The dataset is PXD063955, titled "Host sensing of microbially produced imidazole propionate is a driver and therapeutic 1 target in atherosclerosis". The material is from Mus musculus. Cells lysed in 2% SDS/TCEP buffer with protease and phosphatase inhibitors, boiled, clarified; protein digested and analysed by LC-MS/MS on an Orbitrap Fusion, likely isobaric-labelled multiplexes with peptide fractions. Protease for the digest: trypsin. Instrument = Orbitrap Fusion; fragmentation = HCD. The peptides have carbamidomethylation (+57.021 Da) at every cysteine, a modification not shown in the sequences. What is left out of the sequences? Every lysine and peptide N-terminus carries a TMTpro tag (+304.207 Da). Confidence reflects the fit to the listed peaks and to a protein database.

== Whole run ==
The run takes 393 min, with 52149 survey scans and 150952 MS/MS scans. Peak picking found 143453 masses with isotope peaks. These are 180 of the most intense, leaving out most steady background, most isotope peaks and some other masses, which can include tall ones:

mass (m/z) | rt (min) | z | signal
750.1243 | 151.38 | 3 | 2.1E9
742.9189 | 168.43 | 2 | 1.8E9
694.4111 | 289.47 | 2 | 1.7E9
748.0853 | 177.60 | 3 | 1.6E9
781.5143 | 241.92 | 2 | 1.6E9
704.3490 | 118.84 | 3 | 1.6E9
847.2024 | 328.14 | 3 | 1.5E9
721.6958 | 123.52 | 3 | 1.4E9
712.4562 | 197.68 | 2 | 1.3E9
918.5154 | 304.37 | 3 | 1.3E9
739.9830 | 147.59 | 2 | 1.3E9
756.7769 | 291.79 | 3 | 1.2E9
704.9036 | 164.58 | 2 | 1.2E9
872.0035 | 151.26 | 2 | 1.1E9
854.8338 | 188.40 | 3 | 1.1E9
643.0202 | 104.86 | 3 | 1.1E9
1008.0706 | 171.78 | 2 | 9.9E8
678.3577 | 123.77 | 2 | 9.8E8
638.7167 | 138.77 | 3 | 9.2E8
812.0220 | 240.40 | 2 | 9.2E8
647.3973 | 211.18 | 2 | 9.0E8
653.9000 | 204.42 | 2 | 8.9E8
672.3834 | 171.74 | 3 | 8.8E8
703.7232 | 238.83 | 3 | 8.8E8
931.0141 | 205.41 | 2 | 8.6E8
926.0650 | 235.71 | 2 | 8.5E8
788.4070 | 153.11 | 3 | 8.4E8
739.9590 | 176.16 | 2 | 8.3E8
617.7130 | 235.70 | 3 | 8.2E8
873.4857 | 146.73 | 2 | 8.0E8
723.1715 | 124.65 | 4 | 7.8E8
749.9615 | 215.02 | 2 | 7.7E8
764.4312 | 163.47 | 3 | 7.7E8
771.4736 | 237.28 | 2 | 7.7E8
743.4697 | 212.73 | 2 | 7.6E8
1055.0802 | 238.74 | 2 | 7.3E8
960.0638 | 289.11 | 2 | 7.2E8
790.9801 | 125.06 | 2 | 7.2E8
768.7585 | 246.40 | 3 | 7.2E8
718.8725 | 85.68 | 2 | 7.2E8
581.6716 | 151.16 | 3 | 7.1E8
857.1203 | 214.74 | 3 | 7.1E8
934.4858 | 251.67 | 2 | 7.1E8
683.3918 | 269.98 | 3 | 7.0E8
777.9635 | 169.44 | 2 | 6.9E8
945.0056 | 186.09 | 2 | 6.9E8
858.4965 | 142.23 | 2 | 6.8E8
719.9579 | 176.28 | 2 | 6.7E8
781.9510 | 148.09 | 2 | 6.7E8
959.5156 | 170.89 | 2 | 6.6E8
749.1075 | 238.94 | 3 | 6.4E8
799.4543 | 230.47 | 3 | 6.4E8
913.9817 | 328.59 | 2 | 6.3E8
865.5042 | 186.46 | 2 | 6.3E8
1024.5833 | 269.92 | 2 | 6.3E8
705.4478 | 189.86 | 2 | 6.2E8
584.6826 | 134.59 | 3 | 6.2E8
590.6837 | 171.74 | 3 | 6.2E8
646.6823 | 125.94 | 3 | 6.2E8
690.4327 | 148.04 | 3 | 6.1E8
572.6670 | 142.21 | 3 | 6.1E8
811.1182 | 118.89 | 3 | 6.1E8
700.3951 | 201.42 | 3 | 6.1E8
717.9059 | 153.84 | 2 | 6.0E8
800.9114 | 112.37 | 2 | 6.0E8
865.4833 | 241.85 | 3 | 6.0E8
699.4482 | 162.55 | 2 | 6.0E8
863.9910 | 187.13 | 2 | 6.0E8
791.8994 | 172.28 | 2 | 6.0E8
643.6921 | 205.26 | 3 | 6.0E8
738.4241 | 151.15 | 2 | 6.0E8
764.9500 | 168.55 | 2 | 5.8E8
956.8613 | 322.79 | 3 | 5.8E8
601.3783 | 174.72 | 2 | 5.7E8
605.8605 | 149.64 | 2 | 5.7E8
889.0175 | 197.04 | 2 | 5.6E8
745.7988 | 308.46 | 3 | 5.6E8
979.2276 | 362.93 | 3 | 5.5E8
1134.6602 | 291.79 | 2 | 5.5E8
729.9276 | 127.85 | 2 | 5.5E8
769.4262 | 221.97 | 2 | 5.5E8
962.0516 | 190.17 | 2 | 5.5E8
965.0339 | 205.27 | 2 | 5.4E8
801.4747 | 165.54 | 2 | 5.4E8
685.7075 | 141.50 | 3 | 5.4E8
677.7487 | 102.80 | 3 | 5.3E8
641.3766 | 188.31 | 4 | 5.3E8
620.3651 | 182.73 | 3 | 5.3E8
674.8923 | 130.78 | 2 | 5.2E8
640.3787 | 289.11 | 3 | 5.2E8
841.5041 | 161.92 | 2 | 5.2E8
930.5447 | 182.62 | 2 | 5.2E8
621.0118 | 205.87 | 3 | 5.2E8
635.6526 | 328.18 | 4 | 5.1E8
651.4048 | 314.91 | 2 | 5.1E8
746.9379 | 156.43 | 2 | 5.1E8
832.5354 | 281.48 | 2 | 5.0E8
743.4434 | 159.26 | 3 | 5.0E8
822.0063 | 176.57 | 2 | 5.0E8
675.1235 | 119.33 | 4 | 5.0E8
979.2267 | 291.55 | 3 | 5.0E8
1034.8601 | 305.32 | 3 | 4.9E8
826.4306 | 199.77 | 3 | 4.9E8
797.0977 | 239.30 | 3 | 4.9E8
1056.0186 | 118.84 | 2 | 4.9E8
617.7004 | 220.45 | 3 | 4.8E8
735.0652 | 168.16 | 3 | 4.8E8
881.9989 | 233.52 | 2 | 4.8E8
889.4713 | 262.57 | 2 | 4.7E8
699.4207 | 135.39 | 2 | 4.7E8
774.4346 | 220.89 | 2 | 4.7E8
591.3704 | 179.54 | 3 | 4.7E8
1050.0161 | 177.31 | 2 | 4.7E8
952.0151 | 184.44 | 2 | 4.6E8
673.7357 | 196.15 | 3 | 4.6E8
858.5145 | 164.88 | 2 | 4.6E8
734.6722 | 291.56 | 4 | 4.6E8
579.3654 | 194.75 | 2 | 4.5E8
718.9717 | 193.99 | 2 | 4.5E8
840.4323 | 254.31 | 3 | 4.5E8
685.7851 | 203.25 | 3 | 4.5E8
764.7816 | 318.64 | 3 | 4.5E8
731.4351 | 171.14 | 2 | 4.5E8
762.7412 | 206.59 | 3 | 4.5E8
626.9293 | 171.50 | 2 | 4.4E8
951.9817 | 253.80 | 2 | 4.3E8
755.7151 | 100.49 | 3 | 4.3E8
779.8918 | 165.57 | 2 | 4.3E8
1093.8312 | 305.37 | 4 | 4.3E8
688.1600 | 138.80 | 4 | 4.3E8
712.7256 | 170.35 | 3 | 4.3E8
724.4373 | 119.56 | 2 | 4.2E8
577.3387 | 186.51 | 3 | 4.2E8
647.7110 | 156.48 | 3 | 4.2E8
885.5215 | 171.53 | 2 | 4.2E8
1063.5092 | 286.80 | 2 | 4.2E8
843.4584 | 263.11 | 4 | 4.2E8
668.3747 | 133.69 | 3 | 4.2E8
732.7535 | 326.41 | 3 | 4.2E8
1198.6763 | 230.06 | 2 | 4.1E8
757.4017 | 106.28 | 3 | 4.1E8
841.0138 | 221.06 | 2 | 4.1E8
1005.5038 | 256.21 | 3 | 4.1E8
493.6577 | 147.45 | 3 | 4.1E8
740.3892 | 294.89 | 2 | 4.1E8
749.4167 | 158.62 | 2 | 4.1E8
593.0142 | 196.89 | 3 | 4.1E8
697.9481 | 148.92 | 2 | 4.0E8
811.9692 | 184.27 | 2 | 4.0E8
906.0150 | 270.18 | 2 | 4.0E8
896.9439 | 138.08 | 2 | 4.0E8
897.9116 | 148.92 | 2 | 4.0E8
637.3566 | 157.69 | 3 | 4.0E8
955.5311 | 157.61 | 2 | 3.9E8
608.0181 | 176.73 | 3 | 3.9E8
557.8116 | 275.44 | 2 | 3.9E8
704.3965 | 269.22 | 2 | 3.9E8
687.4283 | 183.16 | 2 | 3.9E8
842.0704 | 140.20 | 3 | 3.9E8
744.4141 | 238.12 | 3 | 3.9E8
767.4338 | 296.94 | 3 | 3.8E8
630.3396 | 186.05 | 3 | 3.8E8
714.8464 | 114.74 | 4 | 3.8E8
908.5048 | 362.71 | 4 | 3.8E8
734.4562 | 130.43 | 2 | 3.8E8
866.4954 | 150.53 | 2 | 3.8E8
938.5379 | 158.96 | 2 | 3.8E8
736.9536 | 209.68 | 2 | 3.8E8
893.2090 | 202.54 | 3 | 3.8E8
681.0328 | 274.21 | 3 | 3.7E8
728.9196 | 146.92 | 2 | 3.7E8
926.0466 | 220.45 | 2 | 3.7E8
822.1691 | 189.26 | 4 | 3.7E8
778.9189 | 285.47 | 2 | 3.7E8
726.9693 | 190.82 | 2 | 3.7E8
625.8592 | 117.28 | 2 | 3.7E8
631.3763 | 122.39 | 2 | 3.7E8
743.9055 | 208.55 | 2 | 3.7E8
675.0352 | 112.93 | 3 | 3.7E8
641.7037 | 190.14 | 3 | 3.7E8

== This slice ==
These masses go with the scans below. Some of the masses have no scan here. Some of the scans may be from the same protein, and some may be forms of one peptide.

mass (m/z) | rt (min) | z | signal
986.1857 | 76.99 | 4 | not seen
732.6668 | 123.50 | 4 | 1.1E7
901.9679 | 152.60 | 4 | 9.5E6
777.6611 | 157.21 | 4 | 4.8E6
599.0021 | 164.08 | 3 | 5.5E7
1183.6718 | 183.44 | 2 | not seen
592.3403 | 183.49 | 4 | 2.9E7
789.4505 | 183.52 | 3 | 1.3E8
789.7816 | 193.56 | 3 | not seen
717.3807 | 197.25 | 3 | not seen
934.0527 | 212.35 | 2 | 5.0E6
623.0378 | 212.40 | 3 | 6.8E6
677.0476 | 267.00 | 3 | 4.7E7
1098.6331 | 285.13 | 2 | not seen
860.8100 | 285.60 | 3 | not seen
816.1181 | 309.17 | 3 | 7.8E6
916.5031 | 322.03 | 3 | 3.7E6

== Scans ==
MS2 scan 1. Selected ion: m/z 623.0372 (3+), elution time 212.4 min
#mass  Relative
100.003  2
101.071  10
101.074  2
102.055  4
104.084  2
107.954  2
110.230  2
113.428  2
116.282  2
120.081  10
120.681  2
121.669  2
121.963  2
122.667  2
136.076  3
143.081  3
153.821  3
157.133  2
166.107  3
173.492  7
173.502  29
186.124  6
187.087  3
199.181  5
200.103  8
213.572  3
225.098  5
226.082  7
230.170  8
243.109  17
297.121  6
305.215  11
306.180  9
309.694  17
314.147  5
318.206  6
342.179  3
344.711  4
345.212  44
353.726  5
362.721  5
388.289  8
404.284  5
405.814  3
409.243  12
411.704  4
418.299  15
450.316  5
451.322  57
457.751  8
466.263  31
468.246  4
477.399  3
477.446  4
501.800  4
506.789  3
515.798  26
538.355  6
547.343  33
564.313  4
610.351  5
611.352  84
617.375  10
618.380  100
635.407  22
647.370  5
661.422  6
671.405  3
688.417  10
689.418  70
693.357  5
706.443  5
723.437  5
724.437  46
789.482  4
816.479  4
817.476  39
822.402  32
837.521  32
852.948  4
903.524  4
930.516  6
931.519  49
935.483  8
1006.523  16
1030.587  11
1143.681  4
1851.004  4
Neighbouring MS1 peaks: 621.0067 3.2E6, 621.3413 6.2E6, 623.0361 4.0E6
Ranked matches: {"LEAAQNVLLCK": "99%"}
Explained peaks:
101.07: imm. Q
102.06: imm. E
143.08: int AA
200.10: int AQ
243.11: int QN
305.22: cleaved tag
306.18: y2²⁺
314.15: int AQN
342.18: int QNV
362.72: y3²⁺
418.30: b1
451.32: y1
547.34: b2
611.35: y2
618.38: b3
661.42: a4
671.41: b4-H2O
689.42: b4
724.44: y3
789.48: a5
817.48: b5
837.52: y4
903.52: a6
931.52: b6
1030.59: b7
1143.68: b8

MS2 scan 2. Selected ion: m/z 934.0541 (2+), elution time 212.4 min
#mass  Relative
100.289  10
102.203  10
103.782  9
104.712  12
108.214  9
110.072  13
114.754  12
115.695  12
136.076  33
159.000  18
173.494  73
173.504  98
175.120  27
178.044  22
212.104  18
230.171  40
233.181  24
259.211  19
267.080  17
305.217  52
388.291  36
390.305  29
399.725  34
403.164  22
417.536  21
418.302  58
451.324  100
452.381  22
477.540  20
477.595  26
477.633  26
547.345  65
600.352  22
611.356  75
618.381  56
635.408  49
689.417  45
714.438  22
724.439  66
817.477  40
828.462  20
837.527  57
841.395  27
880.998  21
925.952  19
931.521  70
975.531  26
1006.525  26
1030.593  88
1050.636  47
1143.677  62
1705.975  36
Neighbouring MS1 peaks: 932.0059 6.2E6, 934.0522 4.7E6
Same neutral mass as scan 1, in a different charge state and at about the same time. The peaks in common include that scan's b5, b6, b7, b8, y1, y2, y3 and y4.
Ranked matches: {"LEAAQNVLLCK": "99%"}
Explained peaks:
305.22: cleaved tag
390.31: a1
418.30: b1
451.32: y1
547.35: b2
611.36: y2
618.38: b3
689.42: b4
724.44: y3
817.48: b5
837.53: y4
931.52: b6
1030.59: b7
1050.64: y6
1143.68: b8

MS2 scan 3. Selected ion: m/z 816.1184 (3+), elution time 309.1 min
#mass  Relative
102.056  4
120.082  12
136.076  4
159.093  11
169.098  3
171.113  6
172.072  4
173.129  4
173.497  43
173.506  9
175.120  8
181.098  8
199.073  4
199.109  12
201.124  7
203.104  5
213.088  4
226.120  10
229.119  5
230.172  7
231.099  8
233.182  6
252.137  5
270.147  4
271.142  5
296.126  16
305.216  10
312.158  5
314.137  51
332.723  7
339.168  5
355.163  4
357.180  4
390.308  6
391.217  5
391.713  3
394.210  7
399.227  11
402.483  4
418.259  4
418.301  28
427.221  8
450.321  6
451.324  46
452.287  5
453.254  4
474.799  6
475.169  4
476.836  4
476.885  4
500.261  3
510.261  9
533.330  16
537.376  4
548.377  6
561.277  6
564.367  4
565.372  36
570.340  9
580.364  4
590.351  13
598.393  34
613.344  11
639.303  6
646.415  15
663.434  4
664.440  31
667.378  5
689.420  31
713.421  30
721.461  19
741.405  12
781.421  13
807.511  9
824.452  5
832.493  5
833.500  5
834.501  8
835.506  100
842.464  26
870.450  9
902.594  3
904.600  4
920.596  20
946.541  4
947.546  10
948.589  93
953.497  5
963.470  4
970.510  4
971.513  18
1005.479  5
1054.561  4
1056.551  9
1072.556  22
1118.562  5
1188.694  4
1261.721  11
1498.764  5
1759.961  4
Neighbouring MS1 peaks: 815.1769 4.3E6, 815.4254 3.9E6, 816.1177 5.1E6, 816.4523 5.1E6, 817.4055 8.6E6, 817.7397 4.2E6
Ranked matches: {"LFVGNLPTDITEEDFK": "99%"}
Explained peaks:
102.06: imm. E
120.08: imm. F
171.11: int PT-CO
172.07: int GN
181.10: int PT-H2O
199.11: int PT
201.12: int DI-CO
203.10: int TE-CO
213.09: int TE-H2O
229.12: int DI
231.10: int TE
271.14: int VGN
296.13: int PTD-H2O
305.22: cleaved tag
314.14: int PTD
390.31: a1
418.30: b1
427.22: int LPTD
451.32: y1
475.17: int TEED
537.38: a2
565.37: b2
598.39: y2
664.44: b3
713.42: y3
721.46: b4
807.51: a5
824.45: y4-H2O
835.51: b5
842.46: y4
920.60: a6
948.59: b6
953.50: y5-H2O
971.51: y5
1072.56: y6
1261.72: b9
1498.76: y10
Apparently also in the isolation window: LDLWNLNNDTEVPTASISVEGNPALNR/4 at m/z 814.92, with y1 175.12, b2 533.33, y5 570.34, b3 646.42, y7 741.41, b4 832.49, y8 870.45, b5 946.54, y10 1056.55

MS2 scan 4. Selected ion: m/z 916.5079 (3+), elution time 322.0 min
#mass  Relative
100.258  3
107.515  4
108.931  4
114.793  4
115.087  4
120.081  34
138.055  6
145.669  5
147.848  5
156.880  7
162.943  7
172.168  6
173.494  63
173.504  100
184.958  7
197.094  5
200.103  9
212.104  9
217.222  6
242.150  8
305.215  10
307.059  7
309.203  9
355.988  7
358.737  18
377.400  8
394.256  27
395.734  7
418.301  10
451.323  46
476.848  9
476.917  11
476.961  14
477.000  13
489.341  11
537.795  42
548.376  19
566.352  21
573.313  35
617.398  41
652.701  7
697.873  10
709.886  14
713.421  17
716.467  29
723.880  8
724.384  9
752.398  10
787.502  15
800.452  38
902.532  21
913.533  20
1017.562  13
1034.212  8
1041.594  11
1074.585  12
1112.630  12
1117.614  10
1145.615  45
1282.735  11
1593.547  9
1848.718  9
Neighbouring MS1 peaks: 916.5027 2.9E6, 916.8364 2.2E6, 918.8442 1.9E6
Ranked matches: {"LAQVADDGAFTAGLAQLSFDK selected as M+1": "99%"}
Explained peaks:
120.08: imm. F
200.10: int AQ
242.15: int QL
305.22: cleaved tag
418.30: b1
451.32: y1
489.34: b2
566.35: y2
617.40: b3
713.42: y3
716.47: b4
787.50: b5
800.45: y4
902.53: b6
913.53: y5
1017.56: b7
1041.59: y6
1074.59: b8
1112.63: y7
1145.62: b9
1282.74: y9

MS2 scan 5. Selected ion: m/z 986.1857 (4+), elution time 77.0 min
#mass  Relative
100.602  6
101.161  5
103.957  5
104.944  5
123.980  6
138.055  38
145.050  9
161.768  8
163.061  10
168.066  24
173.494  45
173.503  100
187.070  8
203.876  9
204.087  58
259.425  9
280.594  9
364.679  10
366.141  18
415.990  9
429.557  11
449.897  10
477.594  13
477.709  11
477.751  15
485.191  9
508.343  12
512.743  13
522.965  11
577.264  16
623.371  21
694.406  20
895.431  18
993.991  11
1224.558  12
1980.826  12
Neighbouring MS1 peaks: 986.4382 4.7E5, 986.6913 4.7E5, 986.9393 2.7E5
Ranked matches: not identified

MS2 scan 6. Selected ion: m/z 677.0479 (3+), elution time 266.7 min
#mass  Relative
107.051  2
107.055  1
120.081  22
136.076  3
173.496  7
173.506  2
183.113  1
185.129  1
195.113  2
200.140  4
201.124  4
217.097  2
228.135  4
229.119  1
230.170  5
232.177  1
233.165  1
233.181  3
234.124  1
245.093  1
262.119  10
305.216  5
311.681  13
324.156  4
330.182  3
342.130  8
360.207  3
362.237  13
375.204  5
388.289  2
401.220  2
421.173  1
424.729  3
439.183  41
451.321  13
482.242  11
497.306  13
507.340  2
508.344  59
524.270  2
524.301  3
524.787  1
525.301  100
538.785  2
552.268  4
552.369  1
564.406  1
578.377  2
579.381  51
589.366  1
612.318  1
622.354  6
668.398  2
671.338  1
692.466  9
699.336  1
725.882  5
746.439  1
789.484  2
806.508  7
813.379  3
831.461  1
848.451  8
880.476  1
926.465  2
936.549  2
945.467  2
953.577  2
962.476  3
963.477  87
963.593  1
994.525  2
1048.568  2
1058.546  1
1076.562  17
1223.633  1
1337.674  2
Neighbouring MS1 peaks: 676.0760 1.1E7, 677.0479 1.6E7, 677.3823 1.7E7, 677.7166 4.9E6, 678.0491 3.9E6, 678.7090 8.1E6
Ranked matches: {"GYPPEDIFNLAGK": "99%"}
Explained peaks:
120.08: imm. F
136.08: imm. Y
185.13: int LA
195.11: int PP
200.14: int NL-CO
201.12: int DI-CO
228.14: int NL
229.12: int DI
234.12: int FN-CO
262.12: int FN
305.22: cleaved tag
324.16: int PPE
342.13: int PED
362.24: b1
375.20: int IFN
439.18: int PPED
451.32: y1
497.31: a2
508.34: y2
525.30: b2
552.27: int PPEDI
579.38: y3
622.35: b3
692.47: y4
699.34: int PPEDIF
789.48: y5-NH3
806.51: y5
848.45: b5
936.55: y6-NH3
945.47: b6-H2O
953.58: y6
963.48: b6
1048.57: a7
1058.55: b7-H2O
1076.56: b7
1223.63: b8
1337.67: b9

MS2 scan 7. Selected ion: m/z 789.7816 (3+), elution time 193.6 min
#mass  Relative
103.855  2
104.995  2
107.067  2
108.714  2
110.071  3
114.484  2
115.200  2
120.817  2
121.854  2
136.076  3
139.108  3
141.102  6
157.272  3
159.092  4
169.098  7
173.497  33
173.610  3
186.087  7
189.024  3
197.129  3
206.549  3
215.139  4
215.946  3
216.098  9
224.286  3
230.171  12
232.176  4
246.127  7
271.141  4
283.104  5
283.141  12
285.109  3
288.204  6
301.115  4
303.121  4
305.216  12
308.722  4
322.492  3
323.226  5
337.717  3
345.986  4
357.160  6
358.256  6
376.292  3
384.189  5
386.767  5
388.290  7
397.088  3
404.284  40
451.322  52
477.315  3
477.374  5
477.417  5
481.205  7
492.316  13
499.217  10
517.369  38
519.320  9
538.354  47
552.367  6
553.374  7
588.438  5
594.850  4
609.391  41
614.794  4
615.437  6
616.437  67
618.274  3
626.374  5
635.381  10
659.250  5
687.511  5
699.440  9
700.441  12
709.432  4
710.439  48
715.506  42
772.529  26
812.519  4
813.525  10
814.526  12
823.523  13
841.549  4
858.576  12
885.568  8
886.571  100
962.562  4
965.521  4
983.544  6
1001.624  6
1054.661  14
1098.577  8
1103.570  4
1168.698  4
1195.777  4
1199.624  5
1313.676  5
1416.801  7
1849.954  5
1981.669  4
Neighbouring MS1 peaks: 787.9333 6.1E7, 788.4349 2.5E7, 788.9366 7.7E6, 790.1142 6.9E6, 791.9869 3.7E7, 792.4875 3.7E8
Ranked matches: {"VIVVGNPANTN(+0.98)CLTASK": "99%"}
Explained peaks:
141.10: int PA-CO
169.10: int PA
186.09: int AN
197.13: int LT-H2O
215.14: int LT
216.10: int NT
271.14: int VGN
283.14: int NPA
305.22: cleaved tag
376.29: a1
384.19: int PANT
404.28: b1
451.32: y1
499.22: int PANTN(+0.98)
517.37: b2
538.35: y2
588.44: a3
609.39: y3
616.44: b3
659.25: int PANTN(+0.98)C
687.51: a4
710.44: y4
715.51: b4
772.53: b5
823.52: y5
858.58: a6
886.57: b6
1054.66: b8
1098.58: y7
1168.70: b9
1199.62: y8
1313.68: y9

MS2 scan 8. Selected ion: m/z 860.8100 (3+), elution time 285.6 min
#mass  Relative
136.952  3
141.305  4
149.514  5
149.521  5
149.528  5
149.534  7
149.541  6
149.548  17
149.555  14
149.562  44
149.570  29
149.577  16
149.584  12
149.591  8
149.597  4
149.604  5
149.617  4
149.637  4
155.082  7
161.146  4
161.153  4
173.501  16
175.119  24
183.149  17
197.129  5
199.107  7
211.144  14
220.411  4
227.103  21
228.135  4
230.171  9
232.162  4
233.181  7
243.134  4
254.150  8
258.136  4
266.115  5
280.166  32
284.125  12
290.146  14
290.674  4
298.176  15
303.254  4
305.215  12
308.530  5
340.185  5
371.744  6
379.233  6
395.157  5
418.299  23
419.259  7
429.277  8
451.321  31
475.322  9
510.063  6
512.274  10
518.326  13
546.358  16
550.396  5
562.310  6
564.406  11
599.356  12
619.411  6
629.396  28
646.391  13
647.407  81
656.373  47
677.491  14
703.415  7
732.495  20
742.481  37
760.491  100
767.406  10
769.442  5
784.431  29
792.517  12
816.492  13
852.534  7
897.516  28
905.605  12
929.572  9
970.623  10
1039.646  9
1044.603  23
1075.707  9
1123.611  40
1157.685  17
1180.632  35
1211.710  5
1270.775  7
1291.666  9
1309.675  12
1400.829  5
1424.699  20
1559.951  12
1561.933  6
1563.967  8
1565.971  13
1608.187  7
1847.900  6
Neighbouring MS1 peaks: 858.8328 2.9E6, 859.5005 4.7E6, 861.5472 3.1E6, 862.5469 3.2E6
Ranked matches: {"LGATIPLSVDEGPELQGPVIDR": "99%"}
Explained peaks:
155.08: int GP
175.12: y1
183.15: int IP-CO
197.13: int PV
199.11: int PE-CO
211.14: int IP
227.10: int PE
243.13: int EL
254.15: int GPV
266.12: int EGP-H2O
280.17: int PLS-H2O
284.13: int EGP
290.15: y2
298.18: int PLS
305.22: cleaved tag
340.19: int PEL
418.30: b1
475.32: b2
512.27: int PLSVD
546.36: b3
562.31: y10²⁺
599.36: y5
619.41: a4
629.40: b4-H2O
647.41: b4
656.37: y6
732.50: a5
742.48: b5-H2O
760.49: b5
767.41: y7-NH3
784.43: y7
897.52: y8
970.62: b7
1039.65: b8-H2O
1123.61: y10
1180.63: y11
1291.67: y12-H2O
1309.68: y12
1424.70: y13
Apparently also in the isolation window: NVQGIIDILK/2 at m/z 861.05, with y1 451.32, b2 518.33, y2 564.41, y3 677.49, y4 792.52, b5 816.49, y5 905.61, b6 929.57, b7 1044.60, y7 1075.71, b8 1157.69, b9 1270.78

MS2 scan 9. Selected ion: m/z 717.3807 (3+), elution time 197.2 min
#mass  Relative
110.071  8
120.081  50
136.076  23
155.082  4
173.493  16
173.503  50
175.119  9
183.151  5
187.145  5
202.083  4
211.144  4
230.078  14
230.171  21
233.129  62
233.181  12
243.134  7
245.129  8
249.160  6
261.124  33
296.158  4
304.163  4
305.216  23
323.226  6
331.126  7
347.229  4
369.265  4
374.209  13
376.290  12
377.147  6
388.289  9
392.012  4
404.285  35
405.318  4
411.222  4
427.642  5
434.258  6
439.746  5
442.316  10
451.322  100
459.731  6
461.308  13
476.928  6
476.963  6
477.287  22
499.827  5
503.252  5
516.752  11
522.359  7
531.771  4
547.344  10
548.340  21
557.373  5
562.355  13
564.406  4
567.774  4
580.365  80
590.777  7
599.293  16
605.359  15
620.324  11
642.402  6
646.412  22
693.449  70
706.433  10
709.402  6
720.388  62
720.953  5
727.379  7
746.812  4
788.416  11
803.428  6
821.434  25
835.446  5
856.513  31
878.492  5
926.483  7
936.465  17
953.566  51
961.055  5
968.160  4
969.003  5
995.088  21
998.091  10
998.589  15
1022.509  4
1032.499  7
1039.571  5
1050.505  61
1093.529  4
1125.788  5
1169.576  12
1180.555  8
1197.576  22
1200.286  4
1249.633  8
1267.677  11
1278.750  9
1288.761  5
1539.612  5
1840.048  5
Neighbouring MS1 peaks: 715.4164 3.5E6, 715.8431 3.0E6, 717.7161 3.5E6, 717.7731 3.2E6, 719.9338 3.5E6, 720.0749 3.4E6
Ranked matches: {"VGSGDTN(+0.98)NFPYLEK": "95%"}
Explained peaks:
120.08: imm. F
136.08: imm. Y
202.08: int GSG
230.08: int N(+0.98)N
233.13: int PY-CO
243.13: int LE
245.13: int FP
261.12: int PY
305.22: cleaved tag
331.13: int TN(+0.98)N
347.23: y3²⁺
374.21: int PYL
376.29: a1
377.15: int N(+0.98)NF
404.29: b1
451.32: y1
461.31: b2
477.29: y5²⁺
503.25: int PYLE
548.34: b3
562.36: y2-H2O
580.37: y2
605.36: b4
693.45: y3
720.39: b5
803.43: b6-H2O
821.43: b6
856.51: y4
936.47: b7
953.57: y5
1022.51: a8
1032.50: b8-H2O
1050.51: b8
1169.58: a9
1180.56: b9-NH3
1197.58: b9

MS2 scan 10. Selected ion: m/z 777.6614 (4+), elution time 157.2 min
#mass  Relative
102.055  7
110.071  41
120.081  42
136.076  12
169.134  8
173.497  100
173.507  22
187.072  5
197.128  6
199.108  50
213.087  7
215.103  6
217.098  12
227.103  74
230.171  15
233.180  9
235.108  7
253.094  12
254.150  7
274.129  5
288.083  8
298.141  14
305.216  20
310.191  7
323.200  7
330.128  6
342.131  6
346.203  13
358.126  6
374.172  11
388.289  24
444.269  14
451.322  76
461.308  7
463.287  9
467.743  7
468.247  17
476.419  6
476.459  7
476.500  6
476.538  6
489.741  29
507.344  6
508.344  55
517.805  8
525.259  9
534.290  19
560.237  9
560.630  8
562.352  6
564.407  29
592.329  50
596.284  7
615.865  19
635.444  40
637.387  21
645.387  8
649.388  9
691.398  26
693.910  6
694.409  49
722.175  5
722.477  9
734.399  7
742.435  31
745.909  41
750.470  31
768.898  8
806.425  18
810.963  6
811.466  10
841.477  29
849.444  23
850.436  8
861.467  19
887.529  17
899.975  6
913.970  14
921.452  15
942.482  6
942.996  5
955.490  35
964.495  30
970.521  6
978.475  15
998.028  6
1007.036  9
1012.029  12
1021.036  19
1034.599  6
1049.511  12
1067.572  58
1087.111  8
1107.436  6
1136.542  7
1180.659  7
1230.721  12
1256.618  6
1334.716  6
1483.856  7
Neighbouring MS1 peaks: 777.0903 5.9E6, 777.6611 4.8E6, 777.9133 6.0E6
Ranked matches: {"SAEVDDGASEKETLPEFGEGK": "99%"}
Explained peaks:
102.06: imm. E
120.08: imm. F
288.08: int DDG
305.22: cleaved tag
310.19: y3-H2O²⁺
330.13: int VDD
374.17: int PEF
451.32: y1
463.29: b2
508.34: y2
534.29: y7²⁺
560.24: int PEFGE
592.33: b3
637.39: y3
649.39: int SEK
691.40: b4
694.41: y4
806.43: b5
841.48: y5
849.44: b11²⁺
913.97: b12²⁺
921.45: b6
955.49: b13-H2O²⁺
964.50: b13²⁺
970.52: y6
978.48: b7
1012.03: b14-H2O²⁺
1021.04: b14²⁺
1049.51: b8
1067.57: y7
1136.54: b9
1180.66: y8

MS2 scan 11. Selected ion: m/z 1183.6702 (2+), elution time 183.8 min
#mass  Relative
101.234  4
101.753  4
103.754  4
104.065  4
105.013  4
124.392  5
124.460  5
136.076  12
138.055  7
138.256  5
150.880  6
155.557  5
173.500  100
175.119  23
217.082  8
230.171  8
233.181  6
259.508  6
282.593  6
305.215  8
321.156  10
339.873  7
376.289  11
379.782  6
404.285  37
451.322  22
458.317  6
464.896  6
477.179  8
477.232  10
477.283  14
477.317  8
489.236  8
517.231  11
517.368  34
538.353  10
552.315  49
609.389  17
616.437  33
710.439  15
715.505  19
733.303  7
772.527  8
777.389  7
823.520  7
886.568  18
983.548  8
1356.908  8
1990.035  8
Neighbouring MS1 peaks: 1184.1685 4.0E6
Relative to scan 7, the neutral mass is about 1.00 Da lighter. Recurring here: that scan's b4, b5, b6, y1, y2, y3, y4 and y5.
Ranked matches: {"VIVVGNPANTNCLTASK": "99%"}
Explained peaks:
305.22: cleaved tag
376.29: a1
404.29: b1
451.32: y1
517.37: b2
538.35: y2
609.39: y3
616.44: b3
710.44: y4
715.51: b4
772.53: b5
823.52: y5
886.57: b6
983.55: y6

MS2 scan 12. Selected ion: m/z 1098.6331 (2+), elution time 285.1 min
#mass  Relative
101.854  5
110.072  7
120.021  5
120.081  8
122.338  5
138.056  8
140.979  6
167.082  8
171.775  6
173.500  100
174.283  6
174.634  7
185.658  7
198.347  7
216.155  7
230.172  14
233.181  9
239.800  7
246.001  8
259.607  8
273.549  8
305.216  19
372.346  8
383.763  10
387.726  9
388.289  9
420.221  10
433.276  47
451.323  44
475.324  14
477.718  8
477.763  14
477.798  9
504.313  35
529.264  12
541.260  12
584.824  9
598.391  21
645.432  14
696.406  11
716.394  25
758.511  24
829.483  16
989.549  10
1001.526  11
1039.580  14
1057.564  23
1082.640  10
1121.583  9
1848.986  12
Ranked matches: {"QAPDIGDLGTVNLFK": "99%"}
Explained peaks:
120.08: imm. F
305.22: cleaved tag
433.28: b1
451.32: y1
504.31: b2
598.39: y2
716.39: b4
829.48: b5
1001.53: b7

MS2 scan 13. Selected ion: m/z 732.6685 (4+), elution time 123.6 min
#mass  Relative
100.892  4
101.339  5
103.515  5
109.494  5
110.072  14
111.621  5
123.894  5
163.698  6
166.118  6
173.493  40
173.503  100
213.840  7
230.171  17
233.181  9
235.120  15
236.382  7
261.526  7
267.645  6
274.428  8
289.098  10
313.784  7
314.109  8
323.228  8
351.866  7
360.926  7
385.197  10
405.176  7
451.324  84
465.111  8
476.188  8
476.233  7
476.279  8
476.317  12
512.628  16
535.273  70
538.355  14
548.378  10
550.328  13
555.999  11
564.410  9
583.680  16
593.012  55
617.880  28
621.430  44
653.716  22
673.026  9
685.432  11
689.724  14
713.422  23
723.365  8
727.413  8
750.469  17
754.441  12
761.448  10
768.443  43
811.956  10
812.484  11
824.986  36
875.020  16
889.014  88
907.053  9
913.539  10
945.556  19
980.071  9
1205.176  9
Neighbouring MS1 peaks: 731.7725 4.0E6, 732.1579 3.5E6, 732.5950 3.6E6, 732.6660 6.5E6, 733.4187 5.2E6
Ranked matches: {"RKPEDATELQLCQEGIK": "99%"}
Explained peaks:
289.10: int CQ
451.32: y1
512.63: b8³⁺
550.33: b9³⁺
564.41: y2
593.01: b10³⁺
617.88: b5²⁺
621.43: y3
750.47: y4
768.44: b8²⁺
811.96: y11²⁺
824.99: b9²⁺
889.01: b10²⁺
945.56: b11²⁺

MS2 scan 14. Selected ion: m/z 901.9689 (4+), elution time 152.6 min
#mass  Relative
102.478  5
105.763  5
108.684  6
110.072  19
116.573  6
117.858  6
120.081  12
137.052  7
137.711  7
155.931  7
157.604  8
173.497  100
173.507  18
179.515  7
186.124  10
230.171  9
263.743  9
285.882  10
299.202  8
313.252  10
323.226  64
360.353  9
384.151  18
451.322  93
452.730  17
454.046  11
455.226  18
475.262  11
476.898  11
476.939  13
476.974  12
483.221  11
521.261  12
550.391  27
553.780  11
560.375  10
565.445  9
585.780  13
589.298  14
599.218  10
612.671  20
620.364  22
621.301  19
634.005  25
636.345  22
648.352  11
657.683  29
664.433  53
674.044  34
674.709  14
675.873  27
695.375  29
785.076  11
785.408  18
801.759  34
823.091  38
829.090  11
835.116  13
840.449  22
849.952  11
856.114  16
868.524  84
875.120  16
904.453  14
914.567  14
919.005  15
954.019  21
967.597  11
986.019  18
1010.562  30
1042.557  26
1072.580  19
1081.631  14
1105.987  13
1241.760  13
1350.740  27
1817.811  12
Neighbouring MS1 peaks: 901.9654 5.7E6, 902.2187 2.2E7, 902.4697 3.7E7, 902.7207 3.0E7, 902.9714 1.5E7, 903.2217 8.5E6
Ranked matches: unknown

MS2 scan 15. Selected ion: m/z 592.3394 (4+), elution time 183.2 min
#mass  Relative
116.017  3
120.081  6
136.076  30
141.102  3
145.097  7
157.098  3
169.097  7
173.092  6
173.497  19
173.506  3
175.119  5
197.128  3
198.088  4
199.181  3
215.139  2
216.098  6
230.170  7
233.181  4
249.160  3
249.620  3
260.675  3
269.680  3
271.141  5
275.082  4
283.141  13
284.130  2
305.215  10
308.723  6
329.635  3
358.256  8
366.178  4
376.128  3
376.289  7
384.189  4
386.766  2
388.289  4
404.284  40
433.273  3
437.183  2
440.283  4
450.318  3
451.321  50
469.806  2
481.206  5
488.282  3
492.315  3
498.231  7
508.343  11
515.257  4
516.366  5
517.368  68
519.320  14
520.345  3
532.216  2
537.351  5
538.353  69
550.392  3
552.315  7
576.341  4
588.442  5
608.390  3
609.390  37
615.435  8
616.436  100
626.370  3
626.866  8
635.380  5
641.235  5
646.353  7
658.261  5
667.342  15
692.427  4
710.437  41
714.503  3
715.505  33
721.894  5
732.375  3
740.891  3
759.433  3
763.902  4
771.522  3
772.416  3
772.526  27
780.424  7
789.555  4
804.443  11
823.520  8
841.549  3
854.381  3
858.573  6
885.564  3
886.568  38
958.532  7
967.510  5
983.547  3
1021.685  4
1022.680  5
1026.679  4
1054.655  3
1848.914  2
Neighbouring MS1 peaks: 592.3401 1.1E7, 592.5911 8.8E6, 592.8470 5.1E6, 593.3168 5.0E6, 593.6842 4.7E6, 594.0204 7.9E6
Same neutral mass as scan 11, at another charge. The peaks in common include scan 11's b5, b6, y1, y2, y3, y4, y5 and y6.
Ranked matches: {"VIVVGNPANTNCLTASK": "99%"}
Explained peaks:
141.10: int PA-CO
145.10: int TA-CO
157.10: int VG
169.10: int PA
173.09: int TA
197.13: int LT-H2O
198.09: int NT-H2O
215.14: int LT
216.10: int NT
260.68: y2-H2O²⁺
269.68: y2²⁺
271.14: int VGN
275.08: int NC
283.14: int NPA
305.22: cleaved tag
376.13: int TNC
376.29: a1
384.19: int PANT
404.28: b1
451.32: y1
498.23: int PANTN
517.37: b2
520.35: y2-H2O
538.35: y2
588.44: a3
609.39: y3
616.44: b3
658.26: int PANTNC
692.43: y4-H2O
710.44: y4
715.51: b4
732.38: y11-NH3²⁺
740.89: y11²⁺
772.53: b5
823.52: y5
858.57: a6
886.57: b6
983.55: y6
1054.66: b8

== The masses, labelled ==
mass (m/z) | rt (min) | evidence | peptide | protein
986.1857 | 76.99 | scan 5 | unknown | -
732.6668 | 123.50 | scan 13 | RKPEDATELQLCQEGIK | Heatr5a
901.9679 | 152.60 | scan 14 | unknown | -
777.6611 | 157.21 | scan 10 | SAEVDDGASEKETLPEFGEGK | Heatr5a
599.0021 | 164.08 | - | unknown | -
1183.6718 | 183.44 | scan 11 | VIVVGNPANTNCLTASK | Mdh1
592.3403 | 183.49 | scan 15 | VIVVGNPANTNCLTASK | Mdh1
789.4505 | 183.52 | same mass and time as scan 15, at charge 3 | VIVVGNPANTNCLTASK | Mdh1
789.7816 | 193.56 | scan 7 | VIVVGNPANTN(+0.98)CLTASK | Mdh1
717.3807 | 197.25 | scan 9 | VGSGDTN(+0.98)NFPYLEK | Nans
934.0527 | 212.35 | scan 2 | LEAAQNVLLCK | Med17
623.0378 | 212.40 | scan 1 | LEAAQNVLLCK | Med17
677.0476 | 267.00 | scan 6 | GYPPEDIFNLAGK | Nans
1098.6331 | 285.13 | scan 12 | QAPDIGDLGTVNLFK | Med17
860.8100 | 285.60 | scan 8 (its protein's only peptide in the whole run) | LGATIPLSVDEGPELQGPVIDR | Polr1h (rests on one peptide)
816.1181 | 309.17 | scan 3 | LFVGNLPTDITEEDFK | Pspc1
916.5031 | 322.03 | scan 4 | LAQVADDGAFTAGLAQLSFDK selected as M+1 | Heatr5a

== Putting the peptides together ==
- Scans 1, 2 and 12: 2 peptides of Mediator of RNA polymerase II transcription subunit 17 (Med17, Q8VCD5). These scans cover residues 262-276 and 293-303 of its 649 residues.
- Scans 4, 10 and 13: 3 peptides of HEAT repeat-containing protein 5A (Heatr5a, Q5PRF0). These scans cover residues 881-901, 1647-1667 and 1908-1924 of its 2038 residues.
- Scans 6 and 9: 2 peptides of N-acetylneuraminate-9-phosphate synthase (Nans, Q99J77). These scans cover residues 132-145 and 321-333 of its 359 residues.